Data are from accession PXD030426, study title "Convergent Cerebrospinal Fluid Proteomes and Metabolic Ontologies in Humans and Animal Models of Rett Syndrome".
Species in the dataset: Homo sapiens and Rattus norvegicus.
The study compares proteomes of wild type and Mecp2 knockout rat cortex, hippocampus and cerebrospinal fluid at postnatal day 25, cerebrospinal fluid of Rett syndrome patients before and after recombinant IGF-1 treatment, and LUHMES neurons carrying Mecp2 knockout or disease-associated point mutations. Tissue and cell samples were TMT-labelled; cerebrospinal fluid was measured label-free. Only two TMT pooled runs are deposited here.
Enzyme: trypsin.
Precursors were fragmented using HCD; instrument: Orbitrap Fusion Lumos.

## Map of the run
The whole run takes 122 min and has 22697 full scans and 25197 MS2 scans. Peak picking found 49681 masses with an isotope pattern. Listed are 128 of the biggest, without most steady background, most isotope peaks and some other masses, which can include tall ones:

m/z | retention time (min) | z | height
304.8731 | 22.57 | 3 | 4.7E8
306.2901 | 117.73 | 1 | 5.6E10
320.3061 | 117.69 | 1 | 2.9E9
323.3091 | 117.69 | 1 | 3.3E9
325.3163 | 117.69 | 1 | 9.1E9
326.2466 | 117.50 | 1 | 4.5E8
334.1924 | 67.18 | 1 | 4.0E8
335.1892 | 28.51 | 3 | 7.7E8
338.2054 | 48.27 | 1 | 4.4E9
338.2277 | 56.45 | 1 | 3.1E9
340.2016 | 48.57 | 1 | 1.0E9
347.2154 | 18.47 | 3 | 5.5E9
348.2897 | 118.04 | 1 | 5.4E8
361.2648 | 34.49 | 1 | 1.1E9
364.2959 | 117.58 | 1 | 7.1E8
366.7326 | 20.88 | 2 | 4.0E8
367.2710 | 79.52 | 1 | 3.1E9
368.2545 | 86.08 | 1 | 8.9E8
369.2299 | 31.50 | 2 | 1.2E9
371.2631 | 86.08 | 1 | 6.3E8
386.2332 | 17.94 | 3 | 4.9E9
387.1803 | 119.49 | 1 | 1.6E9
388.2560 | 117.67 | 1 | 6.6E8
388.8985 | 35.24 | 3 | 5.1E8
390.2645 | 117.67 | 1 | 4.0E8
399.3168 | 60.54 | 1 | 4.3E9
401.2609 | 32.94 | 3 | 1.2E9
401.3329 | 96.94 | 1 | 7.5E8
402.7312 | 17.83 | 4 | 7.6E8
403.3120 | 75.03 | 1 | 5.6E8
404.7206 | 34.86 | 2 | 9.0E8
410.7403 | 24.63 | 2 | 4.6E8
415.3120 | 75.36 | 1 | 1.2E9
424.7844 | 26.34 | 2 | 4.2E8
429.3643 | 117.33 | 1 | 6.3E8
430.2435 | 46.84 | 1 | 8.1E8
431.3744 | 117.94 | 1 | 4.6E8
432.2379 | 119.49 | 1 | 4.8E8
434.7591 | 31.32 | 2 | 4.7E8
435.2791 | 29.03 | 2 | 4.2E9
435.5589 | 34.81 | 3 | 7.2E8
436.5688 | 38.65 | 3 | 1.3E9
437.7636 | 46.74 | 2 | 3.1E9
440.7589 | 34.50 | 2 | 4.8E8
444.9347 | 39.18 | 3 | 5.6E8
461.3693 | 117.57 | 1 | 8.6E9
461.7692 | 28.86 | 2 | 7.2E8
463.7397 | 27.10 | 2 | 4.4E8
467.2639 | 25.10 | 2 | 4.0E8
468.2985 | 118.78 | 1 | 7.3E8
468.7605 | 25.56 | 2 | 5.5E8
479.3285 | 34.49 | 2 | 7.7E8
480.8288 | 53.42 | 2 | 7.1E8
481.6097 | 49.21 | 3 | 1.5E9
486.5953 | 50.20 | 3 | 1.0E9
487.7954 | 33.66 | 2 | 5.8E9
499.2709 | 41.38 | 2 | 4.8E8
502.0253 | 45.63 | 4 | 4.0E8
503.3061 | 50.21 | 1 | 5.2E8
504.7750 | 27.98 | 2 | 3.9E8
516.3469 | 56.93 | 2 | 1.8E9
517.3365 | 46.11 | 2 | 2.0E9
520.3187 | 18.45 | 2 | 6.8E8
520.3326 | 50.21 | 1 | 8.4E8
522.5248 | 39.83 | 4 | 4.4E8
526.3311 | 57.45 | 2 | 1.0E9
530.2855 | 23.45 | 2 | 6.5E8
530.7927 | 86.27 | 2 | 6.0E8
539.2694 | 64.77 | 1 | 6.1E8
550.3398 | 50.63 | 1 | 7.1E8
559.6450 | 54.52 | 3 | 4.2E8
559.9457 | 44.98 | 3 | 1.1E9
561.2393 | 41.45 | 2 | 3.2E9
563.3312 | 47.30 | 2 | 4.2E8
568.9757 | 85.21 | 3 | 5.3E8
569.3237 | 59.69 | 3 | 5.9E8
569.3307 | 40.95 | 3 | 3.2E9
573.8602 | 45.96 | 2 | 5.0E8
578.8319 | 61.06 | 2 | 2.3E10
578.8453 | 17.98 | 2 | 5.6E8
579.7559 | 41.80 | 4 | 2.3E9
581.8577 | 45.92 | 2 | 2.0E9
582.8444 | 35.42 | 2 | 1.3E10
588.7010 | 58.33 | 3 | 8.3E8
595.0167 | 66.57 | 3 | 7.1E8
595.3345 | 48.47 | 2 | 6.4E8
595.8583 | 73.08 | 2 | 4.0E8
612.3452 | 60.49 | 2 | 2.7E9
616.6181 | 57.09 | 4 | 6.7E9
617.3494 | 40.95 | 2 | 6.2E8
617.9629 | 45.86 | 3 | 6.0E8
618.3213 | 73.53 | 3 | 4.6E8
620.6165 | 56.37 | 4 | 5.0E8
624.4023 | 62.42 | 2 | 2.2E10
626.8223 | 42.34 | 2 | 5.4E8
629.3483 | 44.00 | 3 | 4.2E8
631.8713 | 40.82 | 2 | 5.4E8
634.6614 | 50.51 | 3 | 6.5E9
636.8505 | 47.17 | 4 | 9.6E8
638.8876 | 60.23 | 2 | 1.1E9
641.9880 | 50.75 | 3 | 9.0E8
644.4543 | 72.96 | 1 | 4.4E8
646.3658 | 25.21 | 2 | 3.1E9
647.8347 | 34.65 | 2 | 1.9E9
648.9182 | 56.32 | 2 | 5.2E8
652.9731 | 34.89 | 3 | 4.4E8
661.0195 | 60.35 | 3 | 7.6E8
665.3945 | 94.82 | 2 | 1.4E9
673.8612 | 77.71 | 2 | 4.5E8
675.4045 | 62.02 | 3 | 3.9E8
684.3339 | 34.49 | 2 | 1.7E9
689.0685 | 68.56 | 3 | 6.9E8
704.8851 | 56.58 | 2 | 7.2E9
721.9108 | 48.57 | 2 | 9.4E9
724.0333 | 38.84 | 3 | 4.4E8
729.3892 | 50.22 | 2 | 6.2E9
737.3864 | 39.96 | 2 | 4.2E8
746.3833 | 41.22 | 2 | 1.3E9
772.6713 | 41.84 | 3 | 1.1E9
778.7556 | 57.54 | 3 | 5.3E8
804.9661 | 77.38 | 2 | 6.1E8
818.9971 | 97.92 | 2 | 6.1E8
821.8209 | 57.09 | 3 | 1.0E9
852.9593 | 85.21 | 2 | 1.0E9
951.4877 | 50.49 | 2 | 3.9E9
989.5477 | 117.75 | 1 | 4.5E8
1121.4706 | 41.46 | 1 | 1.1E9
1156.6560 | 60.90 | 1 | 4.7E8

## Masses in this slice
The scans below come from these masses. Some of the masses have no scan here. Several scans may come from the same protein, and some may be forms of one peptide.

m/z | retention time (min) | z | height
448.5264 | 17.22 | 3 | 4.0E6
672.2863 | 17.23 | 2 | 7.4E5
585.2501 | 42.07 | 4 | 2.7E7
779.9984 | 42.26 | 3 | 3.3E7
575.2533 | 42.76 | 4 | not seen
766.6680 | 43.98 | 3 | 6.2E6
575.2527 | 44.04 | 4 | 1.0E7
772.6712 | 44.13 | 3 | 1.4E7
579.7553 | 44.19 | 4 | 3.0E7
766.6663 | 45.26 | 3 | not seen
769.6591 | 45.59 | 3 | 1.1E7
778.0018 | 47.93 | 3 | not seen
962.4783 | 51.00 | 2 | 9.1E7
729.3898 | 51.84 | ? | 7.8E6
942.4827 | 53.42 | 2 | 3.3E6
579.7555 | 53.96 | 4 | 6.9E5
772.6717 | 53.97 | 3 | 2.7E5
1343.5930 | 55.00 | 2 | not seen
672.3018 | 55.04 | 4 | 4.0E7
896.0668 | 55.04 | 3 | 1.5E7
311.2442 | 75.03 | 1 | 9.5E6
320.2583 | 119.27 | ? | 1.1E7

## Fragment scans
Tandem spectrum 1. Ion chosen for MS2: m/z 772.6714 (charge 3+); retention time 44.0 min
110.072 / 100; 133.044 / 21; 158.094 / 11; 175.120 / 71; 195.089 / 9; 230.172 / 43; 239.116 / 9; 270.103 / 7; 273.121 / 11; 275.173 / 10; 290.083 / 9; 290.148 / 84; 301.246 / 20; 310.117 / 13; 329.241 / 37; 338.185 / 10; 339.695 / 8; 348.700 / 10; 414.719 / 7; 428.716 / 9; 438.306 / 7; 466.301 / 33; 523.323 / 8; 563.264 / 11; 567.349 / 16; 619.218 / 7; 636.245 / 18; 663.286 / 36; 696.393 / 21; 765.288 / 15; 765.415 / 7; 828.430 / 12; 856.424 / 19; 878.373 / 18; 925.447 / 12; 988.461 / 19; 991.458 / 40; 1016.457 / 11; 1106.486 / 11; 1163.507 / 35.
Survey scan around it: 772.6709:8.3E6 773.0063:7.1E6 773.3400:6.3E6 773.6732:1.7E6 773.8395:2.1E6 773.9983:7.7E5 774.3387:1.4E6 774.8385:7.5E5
Peptide: [+229.1629]-VHTEC[+57.0215]C[+57.0215]HGDLLEC[+57.0215]ADDR (0.99)
Source protein: Albumin (ALB, P02768, Homo sapiens)
Ion assignments: 110.072: Imm-H, 133.044: Imm-C(cam), 158.094: y1-NH3+, 175.120: y1+, 195.089: internal HG, 230.172: intact tag, 239.116: internal HT, 273.121: y2-NH3+, 275.173: b3-H2O++, 290.083: internal EC[+57.0215], 290.148: y2+, 301.246: a1+, 310.117: internal HGD, 329.241: b1+, 339.695: b4-H2O++, 348.700: b4++, 428.716: b5++, 438.306: a2+, 466.301: b2+, 567.349: b3+, 619.218: y5-NH3+, 636.245: y5+, 663.286: b9++, 696.393: b4+, 765.288: y6+, 828.430: a5+, 856.424: b5+, 878.373: y7+, 988.461: a6+, 991.458: y8+, 1016.457: b6+, 1106.486: y9+, 1163.507: y10+

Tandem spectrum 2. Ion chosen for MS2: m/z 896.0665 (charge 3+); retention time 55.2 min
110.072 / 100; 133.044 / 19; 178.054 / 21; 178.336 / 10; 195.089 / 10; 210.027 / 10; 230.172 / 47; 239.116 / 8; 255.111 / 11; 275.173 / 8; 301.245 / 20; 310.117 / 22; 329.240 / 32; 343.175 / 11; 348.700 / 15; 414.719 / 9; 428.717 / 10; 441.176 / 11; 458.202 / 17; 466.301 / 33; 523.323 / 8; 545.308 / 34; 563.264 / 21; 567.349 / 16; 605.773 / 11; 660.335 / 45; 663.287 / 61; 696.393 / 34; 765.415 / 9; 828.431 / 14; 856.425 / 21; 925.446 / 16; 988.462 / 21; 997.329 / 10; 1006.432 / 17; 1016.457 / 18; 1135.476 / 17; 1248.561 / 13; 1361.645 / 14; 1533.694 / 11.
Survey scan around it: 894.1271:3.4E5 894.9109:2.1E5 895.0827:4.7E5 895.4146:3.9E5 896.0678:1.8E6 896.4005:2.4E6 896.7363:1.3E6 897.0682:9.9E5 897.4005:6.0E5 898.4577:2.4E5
Against scan 1, the neutral mass is about 370.19 Da heavier. Recurring here: that scan's b2+, b3+, b4+, b4++, b5+, b5++, b6+ and b9++. Moved by the same mass: scan 1's y1+ to 545.308 (y5+ here), y2+ to 660.335 (y6+ here), y5+ to 1006.432 (y9+ here), y6+ to 1135.476 (y10+ here), y7+ to 1248.561 (y11+ here).
Peptide: [+229.1629]-VHTEC[+57.0215]C[+57.0215]HGDLLEC[+57.0215]ADDRADLA (0.99)
Source protein: Albumin (ALB, P02768, Homo sapiens)
Ion assignments: 110.072: Imm-H, 133.044: Imm-C(cam), 195.089: internal HG, 230.172: intact tag, 239.116: internal HT, 275.173: b3-H2O++, 301.245: a1+, 310.117: internal HGD, 329.240: b1+, 343.175: internal DRA, 348.700: b4++, 428.717: b5++, 458.202: internal ADDR, 466.301: b2+, 545.308: y5+, 567.349: b3+, 605.773: b8++, 660.335: y6+, 663.287: b9++, 696.393: b4+, 828.431: a5+, 856.425: b5+, 988.462: a6+, 1006.432: y9+, 1016.457: b6+, 1135.476: y10+, 1248.561: y11+, 1361.645: y12+, 1533.694: y14+

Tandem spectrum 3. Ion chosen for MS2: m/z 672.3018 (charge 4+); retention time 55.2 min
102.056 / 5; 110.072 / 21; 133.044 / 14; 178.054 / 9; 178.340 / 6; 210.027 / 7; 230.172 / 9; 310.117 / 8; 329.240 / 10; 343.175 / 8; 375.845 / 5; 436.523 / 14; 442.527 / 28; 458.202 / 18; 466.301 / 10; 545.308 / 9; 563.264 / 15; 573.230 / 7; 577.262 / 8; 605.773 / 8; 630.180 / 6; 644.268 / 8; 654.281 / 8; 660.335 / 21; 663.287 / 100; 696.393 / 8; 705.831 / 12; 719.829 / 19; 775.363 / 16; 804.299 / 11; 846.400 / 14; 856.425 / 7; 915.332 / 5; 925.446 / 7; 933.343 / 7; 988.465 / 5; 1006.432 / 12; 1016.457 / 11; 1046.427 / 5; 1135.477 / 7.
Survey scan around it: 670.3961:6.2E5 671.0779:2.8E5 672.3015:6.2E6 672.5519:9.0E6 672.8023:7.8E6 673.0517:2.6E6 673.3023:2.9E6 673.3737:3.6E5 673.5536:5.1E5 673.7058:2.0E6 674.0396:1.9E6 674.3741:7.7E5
The same neutral mass as scan 2, in a different charge state and at about the same time. Recurring here: that scan's b5+, b6+, b8++, b9++, y5+, y6+, y9+ and y10+.
Peptide: [+229.1629]-VHTEC[+57.0215]C[+57.0215]HGDLLEC[+57.0215]ADDRADLA (0.99)
Source protein: Albumin (ALB, P02768, Homo sapiens)
Ion assignments: 102.056: Imm-E, 110.072: Imm-H, 133.044: Imm-C(cam), 230.172: intact tag, 310.117: internal HGD, 329.240: b1+, 343.175: internal DRA, 442.527: b9+++, 458.202: internal ADDR, 466.301: b2+, 545.308: y5+, 577.262: b7++, 605.773: b8++, 654.281: b9-H2O++, 660.335: y6+, 663.287: b9++, 696.393: b4+, 719.829: b10++, 775.363: y7+, 846.400: y8+, 856.425: b5+, 988.465: a6+, 1006.432: y9+, 1016.457: b6+, 1135.477: y10+

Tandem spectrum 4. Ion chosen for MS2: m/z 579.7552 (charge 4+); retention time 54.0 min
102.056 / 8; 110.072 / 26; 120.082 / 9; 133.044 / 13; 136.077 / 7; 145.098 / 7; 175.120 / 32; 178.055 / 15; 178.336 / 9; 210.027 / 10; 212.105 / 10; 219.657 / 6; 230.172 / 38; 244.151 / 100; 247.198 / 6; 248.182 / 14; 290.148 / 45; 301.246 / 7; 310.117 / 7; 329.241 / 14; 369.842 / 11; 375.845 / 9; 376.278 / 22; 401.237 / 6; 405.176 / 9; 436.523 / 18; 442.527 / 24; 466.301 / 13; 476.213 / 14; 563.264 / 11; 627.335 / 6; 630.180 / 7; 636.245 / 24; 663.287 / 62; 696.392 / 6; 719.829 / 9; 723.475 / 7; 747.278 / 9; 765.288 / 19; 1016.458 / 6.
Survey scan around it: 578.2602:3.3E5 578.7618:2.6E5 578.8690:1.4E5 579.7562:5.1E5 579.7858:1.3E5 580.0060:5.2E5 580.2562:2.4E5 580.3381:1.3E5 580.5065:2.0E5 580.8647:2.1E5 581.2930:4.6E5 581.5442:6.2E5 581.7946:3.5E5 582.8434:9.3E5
The same neutral mass as scan 1, at another charge, but 10 min later. The peaks in common include scan 1's b2+, b4+, b6+, b9++, y1+, y2+, y5+ and y6+.
Peptide: [+229.1629]-VHTEC[+57.0215]C[+57.0215]HGDLLEC[+57.0215]ADDR (0.99)
Source protein: Albumin (ALB, P02768, Homo sapiens)
Ion assignments: 102.056: Imm-E, 110.072: Imm-H, 133.044: Imm-C(cam), 175.120: y1+, 230.172: intact tag, 290.148: y2+, 301.246: a1+, 310.117: y5-NH3++, 329.241: b1+, 405.176: y3+, 442.527: b9+++, 466.301: b2+, 476.213: y4+, 636.245: y5+, 663.287: b9++, 696.392: b4+, 719.829: b10++, 747.278: y6-H2O+, 765.288: y6+, 1016.458: b6+

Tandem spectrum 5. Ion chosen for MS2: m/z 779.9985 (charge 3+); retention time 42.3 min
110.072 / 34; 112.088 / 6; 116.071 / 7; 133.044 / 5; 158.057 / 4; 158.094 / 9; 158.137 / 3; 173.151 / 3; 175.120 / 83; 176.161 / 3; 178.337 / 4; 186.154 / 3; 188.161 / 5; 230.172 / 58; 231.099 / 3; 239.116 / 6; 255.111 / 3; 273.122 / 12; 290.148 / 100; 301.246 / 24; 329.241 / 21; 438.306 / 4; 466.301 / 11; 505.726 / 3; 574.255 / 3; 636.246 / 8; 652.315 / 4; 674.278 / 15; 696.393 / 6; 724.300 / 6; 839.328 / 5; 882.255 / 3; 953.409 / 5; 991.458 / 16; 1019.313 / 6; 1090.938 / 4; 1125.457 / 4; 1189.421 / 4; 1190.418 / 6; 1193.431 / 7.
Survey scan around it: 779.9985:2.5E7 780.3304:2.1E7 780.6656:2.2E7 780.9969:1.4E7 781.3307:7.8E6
Peptide: [+229.1629]-VHTEC[+57.0215]C[+57.0215]HGDLLEC[+57.0215]ADDR, carrying a sodium ion in place of a proton (+21.982 Da) at an undetermined site (0.40)
Source protein: Albumin (ALB, P02768, Homo sapiens), if the peptide is right
Ion assignments: 110.072: Imm-H, 112.088: Imm-R-NH3, 133.044: Imm-C(cam), 158.094: y1-NH3+, 175.120: y1+, 230.172: intact tag, 231.099: internal TE, 239.116: internal HT, 273.122: y2-NH3+, 290.148: y2+, 301.246: a1+, 329.241: b1+, 438.306: a2+, 466.301: b2+, 636.246: y5+, 674.278: b9++, 696.393: b4+, 991.458: y8+

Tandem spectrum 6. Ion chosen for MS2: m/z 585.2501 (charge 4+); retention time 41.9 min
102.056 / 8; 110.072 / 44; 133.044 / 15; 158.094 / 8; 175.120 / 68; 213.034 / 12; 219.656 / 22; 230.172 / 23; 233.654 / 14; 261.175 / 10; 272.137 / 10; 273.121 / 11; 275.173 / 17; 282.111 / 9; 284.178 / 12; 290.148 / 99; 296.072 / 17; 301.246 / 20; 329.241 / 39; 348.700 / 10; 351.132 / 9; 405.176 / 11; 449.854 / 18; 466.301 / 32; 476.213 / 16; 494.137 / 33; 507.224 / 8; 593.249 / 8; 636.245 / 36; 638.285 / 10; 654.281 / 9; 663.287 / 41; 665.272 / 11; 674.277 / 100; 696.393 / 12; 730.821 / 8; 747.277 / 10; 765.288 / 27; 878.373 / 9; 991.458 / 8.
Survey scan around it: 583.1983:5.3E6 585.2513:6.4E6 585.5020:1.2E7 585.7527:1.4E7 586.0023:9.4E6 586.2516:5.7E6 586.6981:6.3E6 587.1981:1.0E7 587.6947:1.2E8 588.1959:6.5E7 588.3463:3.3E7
Compared with scan 1, the neutral mass is about 21.98 Da heavier. The peaks in common include scan 1's b4+, b4++, y1+, y2+, y5+, y6+, y7+ and y8+. Moved by the same mass, divided by the ion's charge: scan 1's b9++ to 674.277.
Peptide: [+229.1629]-VHTEC[+57.0215]C[+57.0215]HGDLLEC[+57.0215]ADDR with a sodium ion in place of a proton (+21.982 Da) (unlocalised) (0.90)
Source protein: Albumin (ALB, P02768, Homo sapiens)
Ion assignments: 102.056: Imm-E, 110.072: Imm-H, 133.044: Imm-C(cam), 158.094: y1-NH3+, 175.120: y1+, 230.172: intact tag, 233.654: b2++, 272.137: y2-H2O+, 273.121: y2-NH3+, 275.173: b3-H2O++, 284.178: b3++, 290.148: y2+, 301.246: a1+, 329.241: b1+, 348.700: b4++, 405.176: y3+, 449.854: b9+++, 466.301: b2+, 476.213: y4+, 593.249: y10++, 636.245: y5+, 665.272: b9-H2O++, 674.277: b9++, 696.393: b4+, 730.821: b10++, 747.277: y6-H2O+, 765.288: y6+, 878.373: y7+, 991.458: y8+

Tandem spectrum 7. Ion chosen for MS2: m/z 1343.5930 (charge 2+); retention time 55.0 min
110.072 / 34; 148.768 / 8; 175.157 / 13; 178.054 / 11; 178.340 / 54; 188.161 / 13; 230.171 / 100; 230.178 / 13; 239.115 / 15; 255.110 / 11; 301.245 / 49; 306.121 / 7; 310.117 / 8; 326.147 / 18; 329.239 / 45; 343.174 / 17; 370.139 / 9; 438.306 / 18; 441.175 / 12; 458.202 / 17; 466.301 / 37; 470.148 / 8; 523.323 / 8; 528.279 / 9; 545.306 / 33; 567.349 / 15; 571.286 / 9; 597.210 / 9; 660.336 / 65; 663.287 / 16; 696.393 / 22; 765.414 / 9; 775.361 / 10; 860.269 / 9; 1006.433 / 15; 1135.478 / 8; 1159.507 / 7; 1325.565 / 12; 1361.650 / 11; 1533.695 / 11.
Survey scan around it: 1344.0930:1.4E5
Same neutral mass as scan 2, in a different charge state and at about the same time. Shared peaks include that scan's b3+, b4+, y5+, y6+, y9+, y10+, y12+ and y14+.
Peptide: [+229.1629]-VHTEC[+57.0215]C[+57.0215]HGDLLEC[+57.0215]ADDRADLA (0.99)
Source protein: Albumin (ALB, P02768, Homo sapiens)
Ion assignments: 110.072: Imm-H, 230.171: intact tag, 239.115: internal HT, 301.245: a1+, 310.117: internal HGD, 329.239: b1+, 343.174: internal DRA, 438.306: a2+, 458.202: internal ADDR, 466.301: b2+, 470.148: internal C[+57.0215]HGD, 528.279: y5-NH3+, 545.306: y5+, 567.349: b3+, 660.336: y6+, 696.393: b4+, 775.361: y7+, 1006.433: y9+, 1135.478: y10+, 1325.565: b9+, 1361.650: y12+, 1533.695: y14+

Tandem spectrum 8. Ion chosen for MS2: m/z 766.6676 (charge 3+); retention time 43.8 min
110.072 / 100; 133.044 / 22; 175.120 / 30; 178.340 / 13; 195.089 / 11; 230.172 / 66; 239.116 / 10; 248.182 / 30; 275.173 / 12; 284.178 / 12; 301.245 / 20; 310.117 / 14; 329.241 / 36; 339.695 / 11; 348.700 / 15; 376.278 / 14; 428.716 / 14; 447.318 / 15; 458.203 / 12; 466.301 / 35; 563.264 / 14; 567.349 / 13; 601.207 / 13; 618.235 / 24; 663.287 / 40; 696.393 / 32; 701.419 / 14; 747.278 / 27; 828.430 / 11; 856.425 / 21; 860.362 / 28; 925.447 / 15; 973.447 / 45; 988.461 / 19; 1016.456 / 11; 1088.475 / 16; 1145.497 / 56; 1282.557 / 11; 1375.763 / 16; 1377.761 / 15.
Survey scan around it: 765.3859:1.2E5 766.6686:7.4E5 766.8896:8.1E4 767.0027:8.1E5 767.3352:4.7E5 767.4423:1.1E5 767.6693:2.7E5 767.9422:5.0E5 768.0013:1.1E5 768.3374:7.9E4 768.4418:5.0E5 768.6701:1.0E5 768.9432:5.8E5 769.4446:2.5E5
Peptide: [+229.1629]-VHTEC[+57.0215]C[+57.0215]HGDLLEC[+57.0215]ADD[-18.0106]R (0.45); alternatively [+229.1629]-VHTEC[+57.0215]C[+57.0215]HGDLLEC[+57.0215]AD[-18.0106]DR (0.45)
Too few site-determining ions to place the modification firmly.
Source protein: Albumin (ALB, P02768, Homo sapiens)
Ion assignments, assuming the first: 110.072: Imm-H, 133.044: Imm-C(cam), 175.120: y1+, 195.089: internal HG, 230.172: intact tag, 239.116: internal HT, 275.173: b3-H2O++, 284.178: b3++, 301.245: a1+, 310.117: internal HGD, 329.241: b1+, 339.695: b4-H2O++, 348.700: b4++, 428.716: b5++, 458.203: y4+, 466.301: b2+, 567.349: b3+, 601.207: y5-NH3+, 618.235: y5+, 663.287: b9++, 696.393: b4+, 747.278: y6+, 828.430: a5+, 856.425: b5+, 860.362: y7+, 973.447: y8+, 988.461: a6+, 1016.456: b6+, 1088.475: y9+, 1145.497: y10+, 1282.557: y11+

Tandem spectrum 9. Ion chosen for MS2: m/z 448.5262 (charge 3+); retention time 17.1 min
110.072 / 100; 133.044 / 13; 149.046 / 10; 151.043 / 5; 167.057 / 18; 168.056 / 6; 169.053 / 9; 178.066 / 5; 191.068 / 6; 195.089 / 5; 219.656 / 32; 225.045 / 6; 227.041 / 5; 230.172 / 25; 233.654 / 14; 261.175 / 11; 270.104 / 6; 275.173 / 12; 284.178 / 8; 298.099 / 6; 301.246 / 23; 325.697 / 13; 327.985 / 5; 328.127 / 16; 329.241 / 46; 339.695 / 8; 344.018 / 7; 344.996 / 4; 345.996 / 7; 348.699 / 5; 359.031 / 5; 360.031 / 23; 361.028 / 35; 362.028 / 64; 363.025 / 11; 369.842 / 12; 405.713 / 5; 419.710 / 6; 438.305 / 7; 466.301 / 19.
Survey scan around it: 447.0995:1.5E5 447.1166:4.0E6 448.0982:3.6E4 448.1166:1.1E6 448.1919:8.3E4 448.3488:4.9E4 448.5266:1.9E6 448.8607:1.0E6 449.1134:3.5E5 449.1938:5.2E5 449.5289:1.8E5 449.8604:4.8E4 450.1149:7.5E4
Relative to scan 1, this peptide measures about 972.44 Da lighter. The peaks in common include scan 1's b1+, b2+ and b4++. Shifted by that mass: scan 1's y10+ to 191.068 (y2+ here).
Peptide: [+229.1629]-VHTEC[+57.0215]C[+57.0215]HGD (0.98)
Source protein: Albumin (ALB, P02768, Homo sapiens)
Ion assignments: 110.072: Imm-H, 133.044: Imm-C(cam), 191.068: y2+, 195.089: internal HG, 230.172: intact tag, 233.654: b2++, 270.104: internal C[+57.0215]H-CO, 275.173: b3-H2O++, 284.178: b3++, 298.099: internal C[+57.0215]H, 301.246: a1+, 328.127: y3+, 329.241: b1+, 339.695: b4-H2O++, 348.699: b4++, 419.710: b5-H2O++, 438.305: a2+, 466.301: b2+

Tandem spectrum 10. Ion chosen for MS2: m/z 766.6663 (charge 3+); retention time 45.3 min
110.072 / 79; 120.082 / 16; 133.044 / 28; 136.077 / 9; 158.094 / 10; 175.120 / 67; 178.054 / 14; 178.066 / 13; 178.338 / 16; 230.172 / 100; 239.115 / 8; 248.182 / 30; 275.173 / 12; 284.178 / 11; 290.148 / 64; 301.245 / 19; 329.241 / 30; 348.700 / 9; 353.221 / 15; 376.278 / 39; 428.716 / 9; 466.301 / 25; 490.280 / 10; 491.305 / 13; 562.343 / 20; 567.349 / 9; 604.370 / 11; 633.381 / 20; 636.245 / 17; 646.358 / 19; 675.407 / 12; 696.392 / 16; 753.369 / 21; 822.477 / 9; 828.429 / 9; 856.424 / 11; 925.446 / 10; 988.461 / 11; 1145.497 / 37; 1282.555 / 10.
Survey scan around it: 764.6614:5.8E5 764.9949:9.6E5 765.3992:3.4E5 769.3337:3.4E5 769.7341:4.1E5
Peptide: [+229.1629]-VHTEC[+57.0215]C[+57.0215]HGD[-18.0106]LLEC[+57.0215]ADDR (0.50); alternatively [+229.1629]-VHTEC[+57.0215]C[+57.0215]HGDLLE[-18.0106]C[+57.0215]ADDR (0.35)
Too few site-determining ions to place the modification firmly.
Source protein: Albumin (ALB, P02768, Homo sapiens)
Ion assignments, assuming the first: 110.072: Imm-H, 133.044: Imm-C(cam), 158.094: y1-NH3+, 175.120: y1+, 230.172: intact tag, 239.115: internal HT, 275.173: b3-H2O++, 284.178: b3++, 290.148: y2+, 301.245: a1+, 329.241: b1+, 348.700: b4++, 428.716: b5++, 466.301: b2+, 567.349: b3+, 636.245: y5+, 696.392: b4+, 828.429: a5+, 856.424: b5+, 1145.497: y10+, 1282.555: y11+

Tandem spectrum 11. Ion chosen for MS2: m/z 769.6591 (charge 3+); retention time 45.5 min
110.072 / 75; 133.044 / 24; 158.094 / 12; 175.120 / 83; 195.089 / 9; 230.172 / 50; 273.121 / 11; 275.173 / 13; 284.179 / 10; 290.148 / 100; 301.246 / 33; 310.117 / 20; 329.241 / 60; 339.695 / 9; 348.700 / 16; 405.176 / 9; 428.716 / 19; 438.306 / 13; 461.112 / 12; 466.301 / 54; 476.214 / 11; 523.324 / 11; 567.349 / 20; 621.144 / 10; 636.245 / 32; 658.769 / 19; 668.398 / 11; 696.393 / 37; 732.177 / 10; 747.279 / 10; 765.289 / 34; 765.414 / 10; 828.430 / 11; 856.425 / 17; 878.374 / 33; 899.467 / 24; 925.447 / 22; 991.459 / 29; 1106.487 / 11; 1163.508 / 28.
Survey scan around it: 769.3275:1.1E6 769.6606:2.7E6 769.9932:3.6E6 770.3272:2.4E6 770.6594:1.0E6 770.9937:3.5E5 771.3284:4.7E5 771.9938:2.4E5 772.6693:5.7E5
Compared with scan 4, the neutral mass is about 9.04 Da lighter. Recurring here: scan 4's b2+, b4+, y1+, y2+, y3+, y4+, y5+ and y6+. Shifted by that mass, divided by the ion's charge: that scan's b9++ to 658.769.
Peptide: [+229.1629]-VHTEC[+57.0215]C[+47.9847]HGDLLEC[+57.0215]ADDR (0.90)
Source protein: Albumin (ALB, P02768, Homo sapiens)
Ion assignments: 110.072: Imm-H, 133.044: Imm-C(cam), 158.094: y1-NH3+, 175.120: y1+, 195.089: internal HG, 230.172: intact tag, 273.121: y2-NH3+, 275.173: b3-H2O++, 284.179: b3++, 290.148: y2+, 301.246: a1+, 310.117: y5-NH3++, 329.241: b1+, 339.695: b4-H2O++, 348.700: b4++, 405.176: y3+, 428.716: b5++, 438.306: a2+, 461.112: internal C[+47.9847]HGD, 466.301: b2+, 476.214: y4+, 567.349: b3+, 636.245: y5+, 658.769: b9++, 668.398: a4+, 696.393: b4+, 747.279: y6-H2O+, 765.289: y6+, 828.430: a5+, 856.425: b5+, 878.374: y7+, 991.459: y8+, 1106.487: y9+, 1163.508: y10+

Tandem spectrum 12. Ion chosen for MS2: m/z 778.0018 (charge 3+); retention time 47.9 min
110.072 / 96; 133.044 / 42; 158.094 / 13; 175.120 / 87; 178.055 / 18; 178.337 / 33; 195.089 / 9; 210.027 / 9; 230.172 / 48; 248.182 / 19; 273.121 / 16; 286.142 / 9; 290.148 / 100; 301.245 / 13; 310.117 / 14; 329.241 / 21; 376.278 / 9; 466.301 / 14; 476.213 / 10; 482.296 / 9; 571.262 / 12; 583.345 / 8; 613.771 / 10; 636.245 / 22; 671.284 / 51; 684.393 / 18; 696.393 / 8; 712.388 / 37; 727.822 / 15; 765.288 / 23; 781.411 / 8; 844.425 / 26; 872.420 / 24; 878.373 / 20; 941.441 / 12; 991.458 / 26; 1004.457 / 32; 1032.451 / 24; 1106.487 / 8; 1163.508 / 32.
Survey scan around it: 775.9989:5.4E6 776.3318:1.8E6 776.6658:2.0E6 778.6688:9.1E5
Against scan 1, this peptide measures about 15.99 Da heavier. Recurring here: that scan's y1+, y2+, y5+, y6+, y7+, y8+, y9+ and y10+. Moved by the same mass: that scan's b2+ to 482.296, b3+ to 583.345, b4+ to 712.388, b5+ to 872.420, b6+ to 1032.451.
Peptide: [+229.1629]-VH[+15.9949]TEC[+57.0215]C[+57.0215]HGDLLEC[+57.0215]ADDR (0.70)
Source protein: Albumin (ALB, P02768, Homo sapiens), if the peptide is right
Ion assignments: 110.072: Imm-H, 133.044: Imm-C(cam), 158.094: y1-NH3+, 175.120: y1+, 195.089: internal HG, 230.172: intact tag, 273.121: y2-NH3+, 286.142: internal GDL, 290.148: y2+, 301.245: a1+, 310.117: internal HGD, 329.241: b1+, 476.213: y4+, 482.296: b2+, 583.345: b3+, 613.771: b8++, 636.245: y5+, 671.284: b9++, 684.393: a4+, 712.388: b4+, 727.822: b10++, 765.288: y6+, 844.425: a5+, 872.420: b5+, 878.373: y7+, 991.458: y8+, 1004.457: a6+, 1032.451: b6+, 1106.487: y9+, 1163.508: y10+

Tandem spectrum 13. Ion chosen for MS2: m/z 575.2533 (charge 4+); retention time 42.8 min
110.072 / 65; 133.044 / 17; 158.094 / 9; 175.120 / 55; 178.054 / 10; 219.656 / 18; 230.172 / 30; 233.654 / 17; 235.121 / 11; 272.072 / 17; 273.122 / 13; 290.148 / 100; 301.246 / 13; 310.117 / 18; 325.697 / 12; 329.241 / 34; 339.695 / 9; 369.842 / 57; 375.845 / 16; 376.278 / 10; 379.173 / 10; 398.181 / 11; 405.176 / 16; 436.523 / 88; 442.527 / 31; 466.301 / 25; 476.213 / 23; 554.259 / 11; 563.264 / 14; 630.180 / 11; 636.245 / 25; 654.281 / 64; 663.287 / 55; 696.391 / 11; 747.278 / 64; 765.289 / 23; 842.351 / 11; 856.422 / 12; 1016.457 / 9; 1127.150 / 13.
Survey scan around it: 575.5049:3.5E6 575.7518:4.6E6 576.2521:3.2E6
Peptide: unidentified

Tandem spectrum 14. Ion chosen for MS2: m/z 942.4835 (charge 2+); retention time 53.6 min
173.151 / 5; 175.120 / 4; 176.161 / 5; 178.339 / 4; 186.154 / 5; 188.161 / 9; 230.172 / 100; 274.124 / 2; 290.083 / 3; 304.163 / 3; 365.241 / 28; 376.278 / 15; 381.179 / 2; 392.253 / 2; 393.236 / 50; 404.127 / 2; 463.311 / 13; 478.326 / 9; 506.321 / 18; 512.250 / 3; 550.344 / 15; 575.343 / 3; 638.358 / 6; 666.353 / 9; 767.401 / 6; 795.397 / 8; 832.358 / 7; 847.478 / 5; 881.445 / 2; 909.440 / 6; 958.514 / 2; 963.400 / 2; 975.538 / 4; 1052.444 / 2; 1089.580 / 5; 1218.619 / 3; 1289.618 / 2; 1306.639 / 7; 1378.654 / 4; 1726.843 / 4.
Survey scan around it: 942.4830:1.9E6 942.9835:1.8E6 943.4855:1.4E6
Peptide: [+229.1629]-YIC[+57.0215]ENQD[-18.0106]SISSK[+229.1629] (0.50); alternatively [+229.1629]-YIC[+57.0215]ENQDS[-18.0106]ISSK[+229.1629] (0.40)
Too few site-determining ions to place the modification firmly.
Source protein: Albumin (ALB, P02768, Homo sapiens)
Ion assignments, assuming the first: 230.172: intact tag, 274.124: internal IC[+57.0215], 290.083: internal C[+57.0215]E, 365.241: a1+, 376.278: y1+, 393.236: b1+, 404.127: internal C[+57.0215]EN, 463.311: y2+, 478.326: a2+, 506.321: b2+, 550.344: y3+, 638.358: a3+, 666.353: b3+, 767.401: a4+, 795.397: b4+, 847.478: y6+, 881.445: a5+, 909.440: b5+, 958.514: y7-NH3+, 975.538: y7+, 1089.580: y8+, 1218.619: y9+, 1378.654: y10+

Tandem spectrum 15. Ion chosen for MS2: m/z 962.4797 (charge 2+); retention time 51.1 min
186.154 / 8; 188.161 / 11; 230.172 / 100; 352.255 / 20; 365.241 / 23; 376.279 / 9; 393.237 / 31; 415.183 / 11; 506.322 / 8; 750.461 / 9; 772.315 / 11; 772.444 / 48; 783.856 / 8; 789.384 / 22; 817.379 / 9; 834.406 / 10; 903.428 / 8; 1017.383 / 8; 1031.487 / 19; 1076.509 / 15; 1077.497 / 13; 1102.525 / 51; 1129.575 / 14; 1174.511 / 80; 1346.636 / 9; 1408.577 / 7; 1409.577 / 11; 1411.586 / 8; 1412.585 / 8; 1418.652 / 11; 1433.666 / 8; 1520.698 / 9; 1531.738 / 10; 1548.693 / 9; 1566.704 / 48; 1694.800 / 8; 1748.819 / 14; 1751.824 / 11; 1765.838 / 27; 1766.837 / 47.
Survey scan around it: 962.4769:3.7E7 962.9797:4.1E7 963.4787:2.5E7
Peptide: [+229.1629]-YIC[+57.0215]ENQDSISSK[+229.1629] with a sodium ion in place of a proton (+21.982 Da); the site is not settled (0.40)
Source protein: Albumin (ALB, P02768, Homo sapiens), if the peptide is right
Ion assignments: 230.172: intact tag, 365.241: a1+, 376.279: y1+, 393.237: b1+, 506.322: b2+, 750.461: y5+, 1129.575: y8+, 1174.511: b7+, 1418.652: y10+, 1520.698: a11+, 1531.738: y11+, 1548.693: b11+

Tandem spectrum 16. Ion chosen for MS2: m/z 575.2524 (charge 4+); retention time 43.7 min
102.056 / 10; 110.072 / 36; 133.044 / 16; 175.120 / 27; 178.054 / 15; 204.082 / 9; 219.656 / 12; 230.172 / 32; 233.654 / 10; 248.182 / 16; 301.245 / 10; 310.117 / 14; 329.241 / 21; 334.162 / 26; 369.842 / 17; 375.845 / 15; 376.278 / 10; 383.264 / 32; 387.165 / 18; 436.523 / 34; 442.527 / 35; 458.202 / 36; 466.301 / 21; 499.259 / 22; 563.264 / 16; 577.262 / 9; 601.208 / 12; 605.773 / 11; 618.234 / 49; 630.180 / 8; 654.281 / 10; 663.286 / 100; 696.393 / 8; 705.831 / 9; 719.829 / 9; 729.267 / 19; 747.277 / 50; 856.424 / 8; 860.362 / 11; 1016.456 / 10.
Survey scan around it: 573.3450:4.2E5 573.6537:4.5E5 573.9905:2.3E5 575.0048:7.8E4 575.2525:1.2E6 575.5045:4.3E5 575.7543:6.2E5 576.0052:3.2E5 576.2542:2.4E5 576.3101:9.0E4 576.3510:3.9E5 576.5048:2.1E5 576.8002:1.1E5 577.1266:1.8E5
Peptide: [+229.1629]-VHTEC[+57.0215]C[+57.0215]HGDLLEC[+57.0215]AD[-18.0106]DR (0.45); alternatively [+229.1629]-VHTEC[+57.0215]C[+57.0215]HGDLLEC[+57.0215]ADD[-18.0106]R (0.45)
Too few site-determining ions to place the modification firmly.
Source protein: Albumin (ALB, P02768, Homo sapiens)
Ion assignments, assuming the first: 102.056: Imm-E, 110.072: Imm-H, 133.044: Imm-C(cam), 175.120: y1+, 230.172: intact tag, 233.654: b2++, 301.245: a1+, 310.117: internal HGD, 329.241: b1+, 387.165: y3+, 442.527: b9+++, 458.202: y4+, 466.301: b2+, 577.262: b7++, 601.208: y5-NH3+, 605.773: b8++, 618.234: y5+, 654.281: b9-H2O++, 663.286: b9++, 696.393: b4+, 719.829: b10++, 729.267: y6-H2O+, 747.277: y6+, 856.424: b5+, 860.362: y7+, 1016.456: b6+

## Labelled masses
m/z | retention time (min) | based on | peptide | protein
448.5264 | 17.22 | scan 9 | [+229.1629]-VHTEC[+57.0215]C[+57.0215]HGD | ALB
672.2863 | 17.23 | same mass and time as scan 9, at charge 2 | [+229.1629]-VHTEC[+57.0215]C[+57.0215]HGD | ALB
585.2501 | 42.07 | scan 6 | [+229.1629]-VHTEC[+57.0215]C[+57.0215]HGDLLEC[+57.0215]ADDR plus a sodium ion in place of a proton (+21.982 Da), site not determined | ALB
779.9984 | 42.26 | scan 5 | [+229.1629]-VHTEC[+57.0215]C[+57.0215]HGDLLEC[+57.0215]ADDR with a sodium ion in place of a proton (+21.982 Da) (unlocalised) (only a guess) | ALB, if the peptide is right
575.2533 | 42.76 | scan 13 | no label | -
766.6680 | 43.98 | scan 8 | [+229.1629]-VHTEC[+57.0215]C[+57.0215]HGDLLEC[+57.0215]ADD[-18.0106]R (site uncertain) | ALB
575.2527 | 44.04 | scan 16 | [+229.1629]-VHTEC[+57.0215]C[+57.0215]HGDLLEC[+57.0215]AD[-18.0106]DR (site uncertain) | ALB
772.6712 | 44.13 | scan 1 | [+229.1629]-VHTEC[+57.0215]C[+57.0215]HGDLLEC[+57.0215]ADDR | ALB
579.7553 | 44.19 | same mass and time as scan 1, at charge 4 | [+229.1629]-VHTEC[+57.0215]C[+57.0215]HGDLLEC[+57.0215]ADDR | ALB
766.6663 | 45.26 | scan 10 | [+229.1629]-VHTEC[+57.0215]C[+57.0215]HGD[-18.0106]LLEC[+57.0215]ADDR (site uncertain) | ALB
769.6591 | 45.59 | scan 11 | [+229.1629]-VHTEC[+57.0215]C[+47.9847]HGDLLEC[+57.0215]ADDR | ALB
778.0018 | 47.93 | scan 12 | [+229.1629]-VH[+15.9949]TEC[+57.0215]C[+57.0215]HGDLLEC[+57.0215]ADDR (uncertain) | ALB, if the peptide is right
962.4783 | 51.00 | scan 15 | [+229.1629]-YIC[+57.0215]ENQDSISSK[+229.1629] + a sodium ion in place of a proton (+21.982 Da) (site open) (only a guess) | ALB, if the peptide is right
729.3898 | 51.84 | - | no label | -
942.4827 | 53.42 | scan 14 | [+229.1629]-YIC[+57.0215]ENQD[-18.0106]SISSK[+229.1629] (site uncertain) | ALB
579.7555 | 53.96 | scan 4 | [+229.1629]-VHTEC[+57.0215]C[+57.0215]HGDLLEC[+57.0215]ADDR | ALB
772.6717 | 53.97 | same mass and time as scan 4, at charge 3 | [+229.1629]-VHTEC[+57.0215]C[+57.0215]HGDLLEC[+57.0215]ADDR | ALB
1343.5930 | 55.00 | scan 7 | [+229.1629]-VHTEC[+57.0215]C[+57.0215]HGDLLEC[+57.0215]ADDRADLA | ALB
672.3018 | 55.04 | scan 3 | [+229.1629]-VHTEC[+57.0215]C[+57.0215]HGDLLEC[+57.0215]ADDRADLA | ALB
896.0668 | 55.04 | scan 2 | [+229.1629]-VHTEC[+57.0215]C[+57.0215]HGDLLEC[+57.0215]ADDRADLA | ALB
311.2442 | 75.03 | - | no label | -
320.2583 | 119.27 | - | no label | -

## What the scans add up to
- Scans 1, 2, 3, 4, 6, 7, 8, 9, 10, 11, 14 and 16: 4 peptides of Albumin (ALB, P02768, Homo sapiens). These scans cover residues 265-285 and 287-298 of its 609 residues. Scans 5, 12 and 15 may belong here too.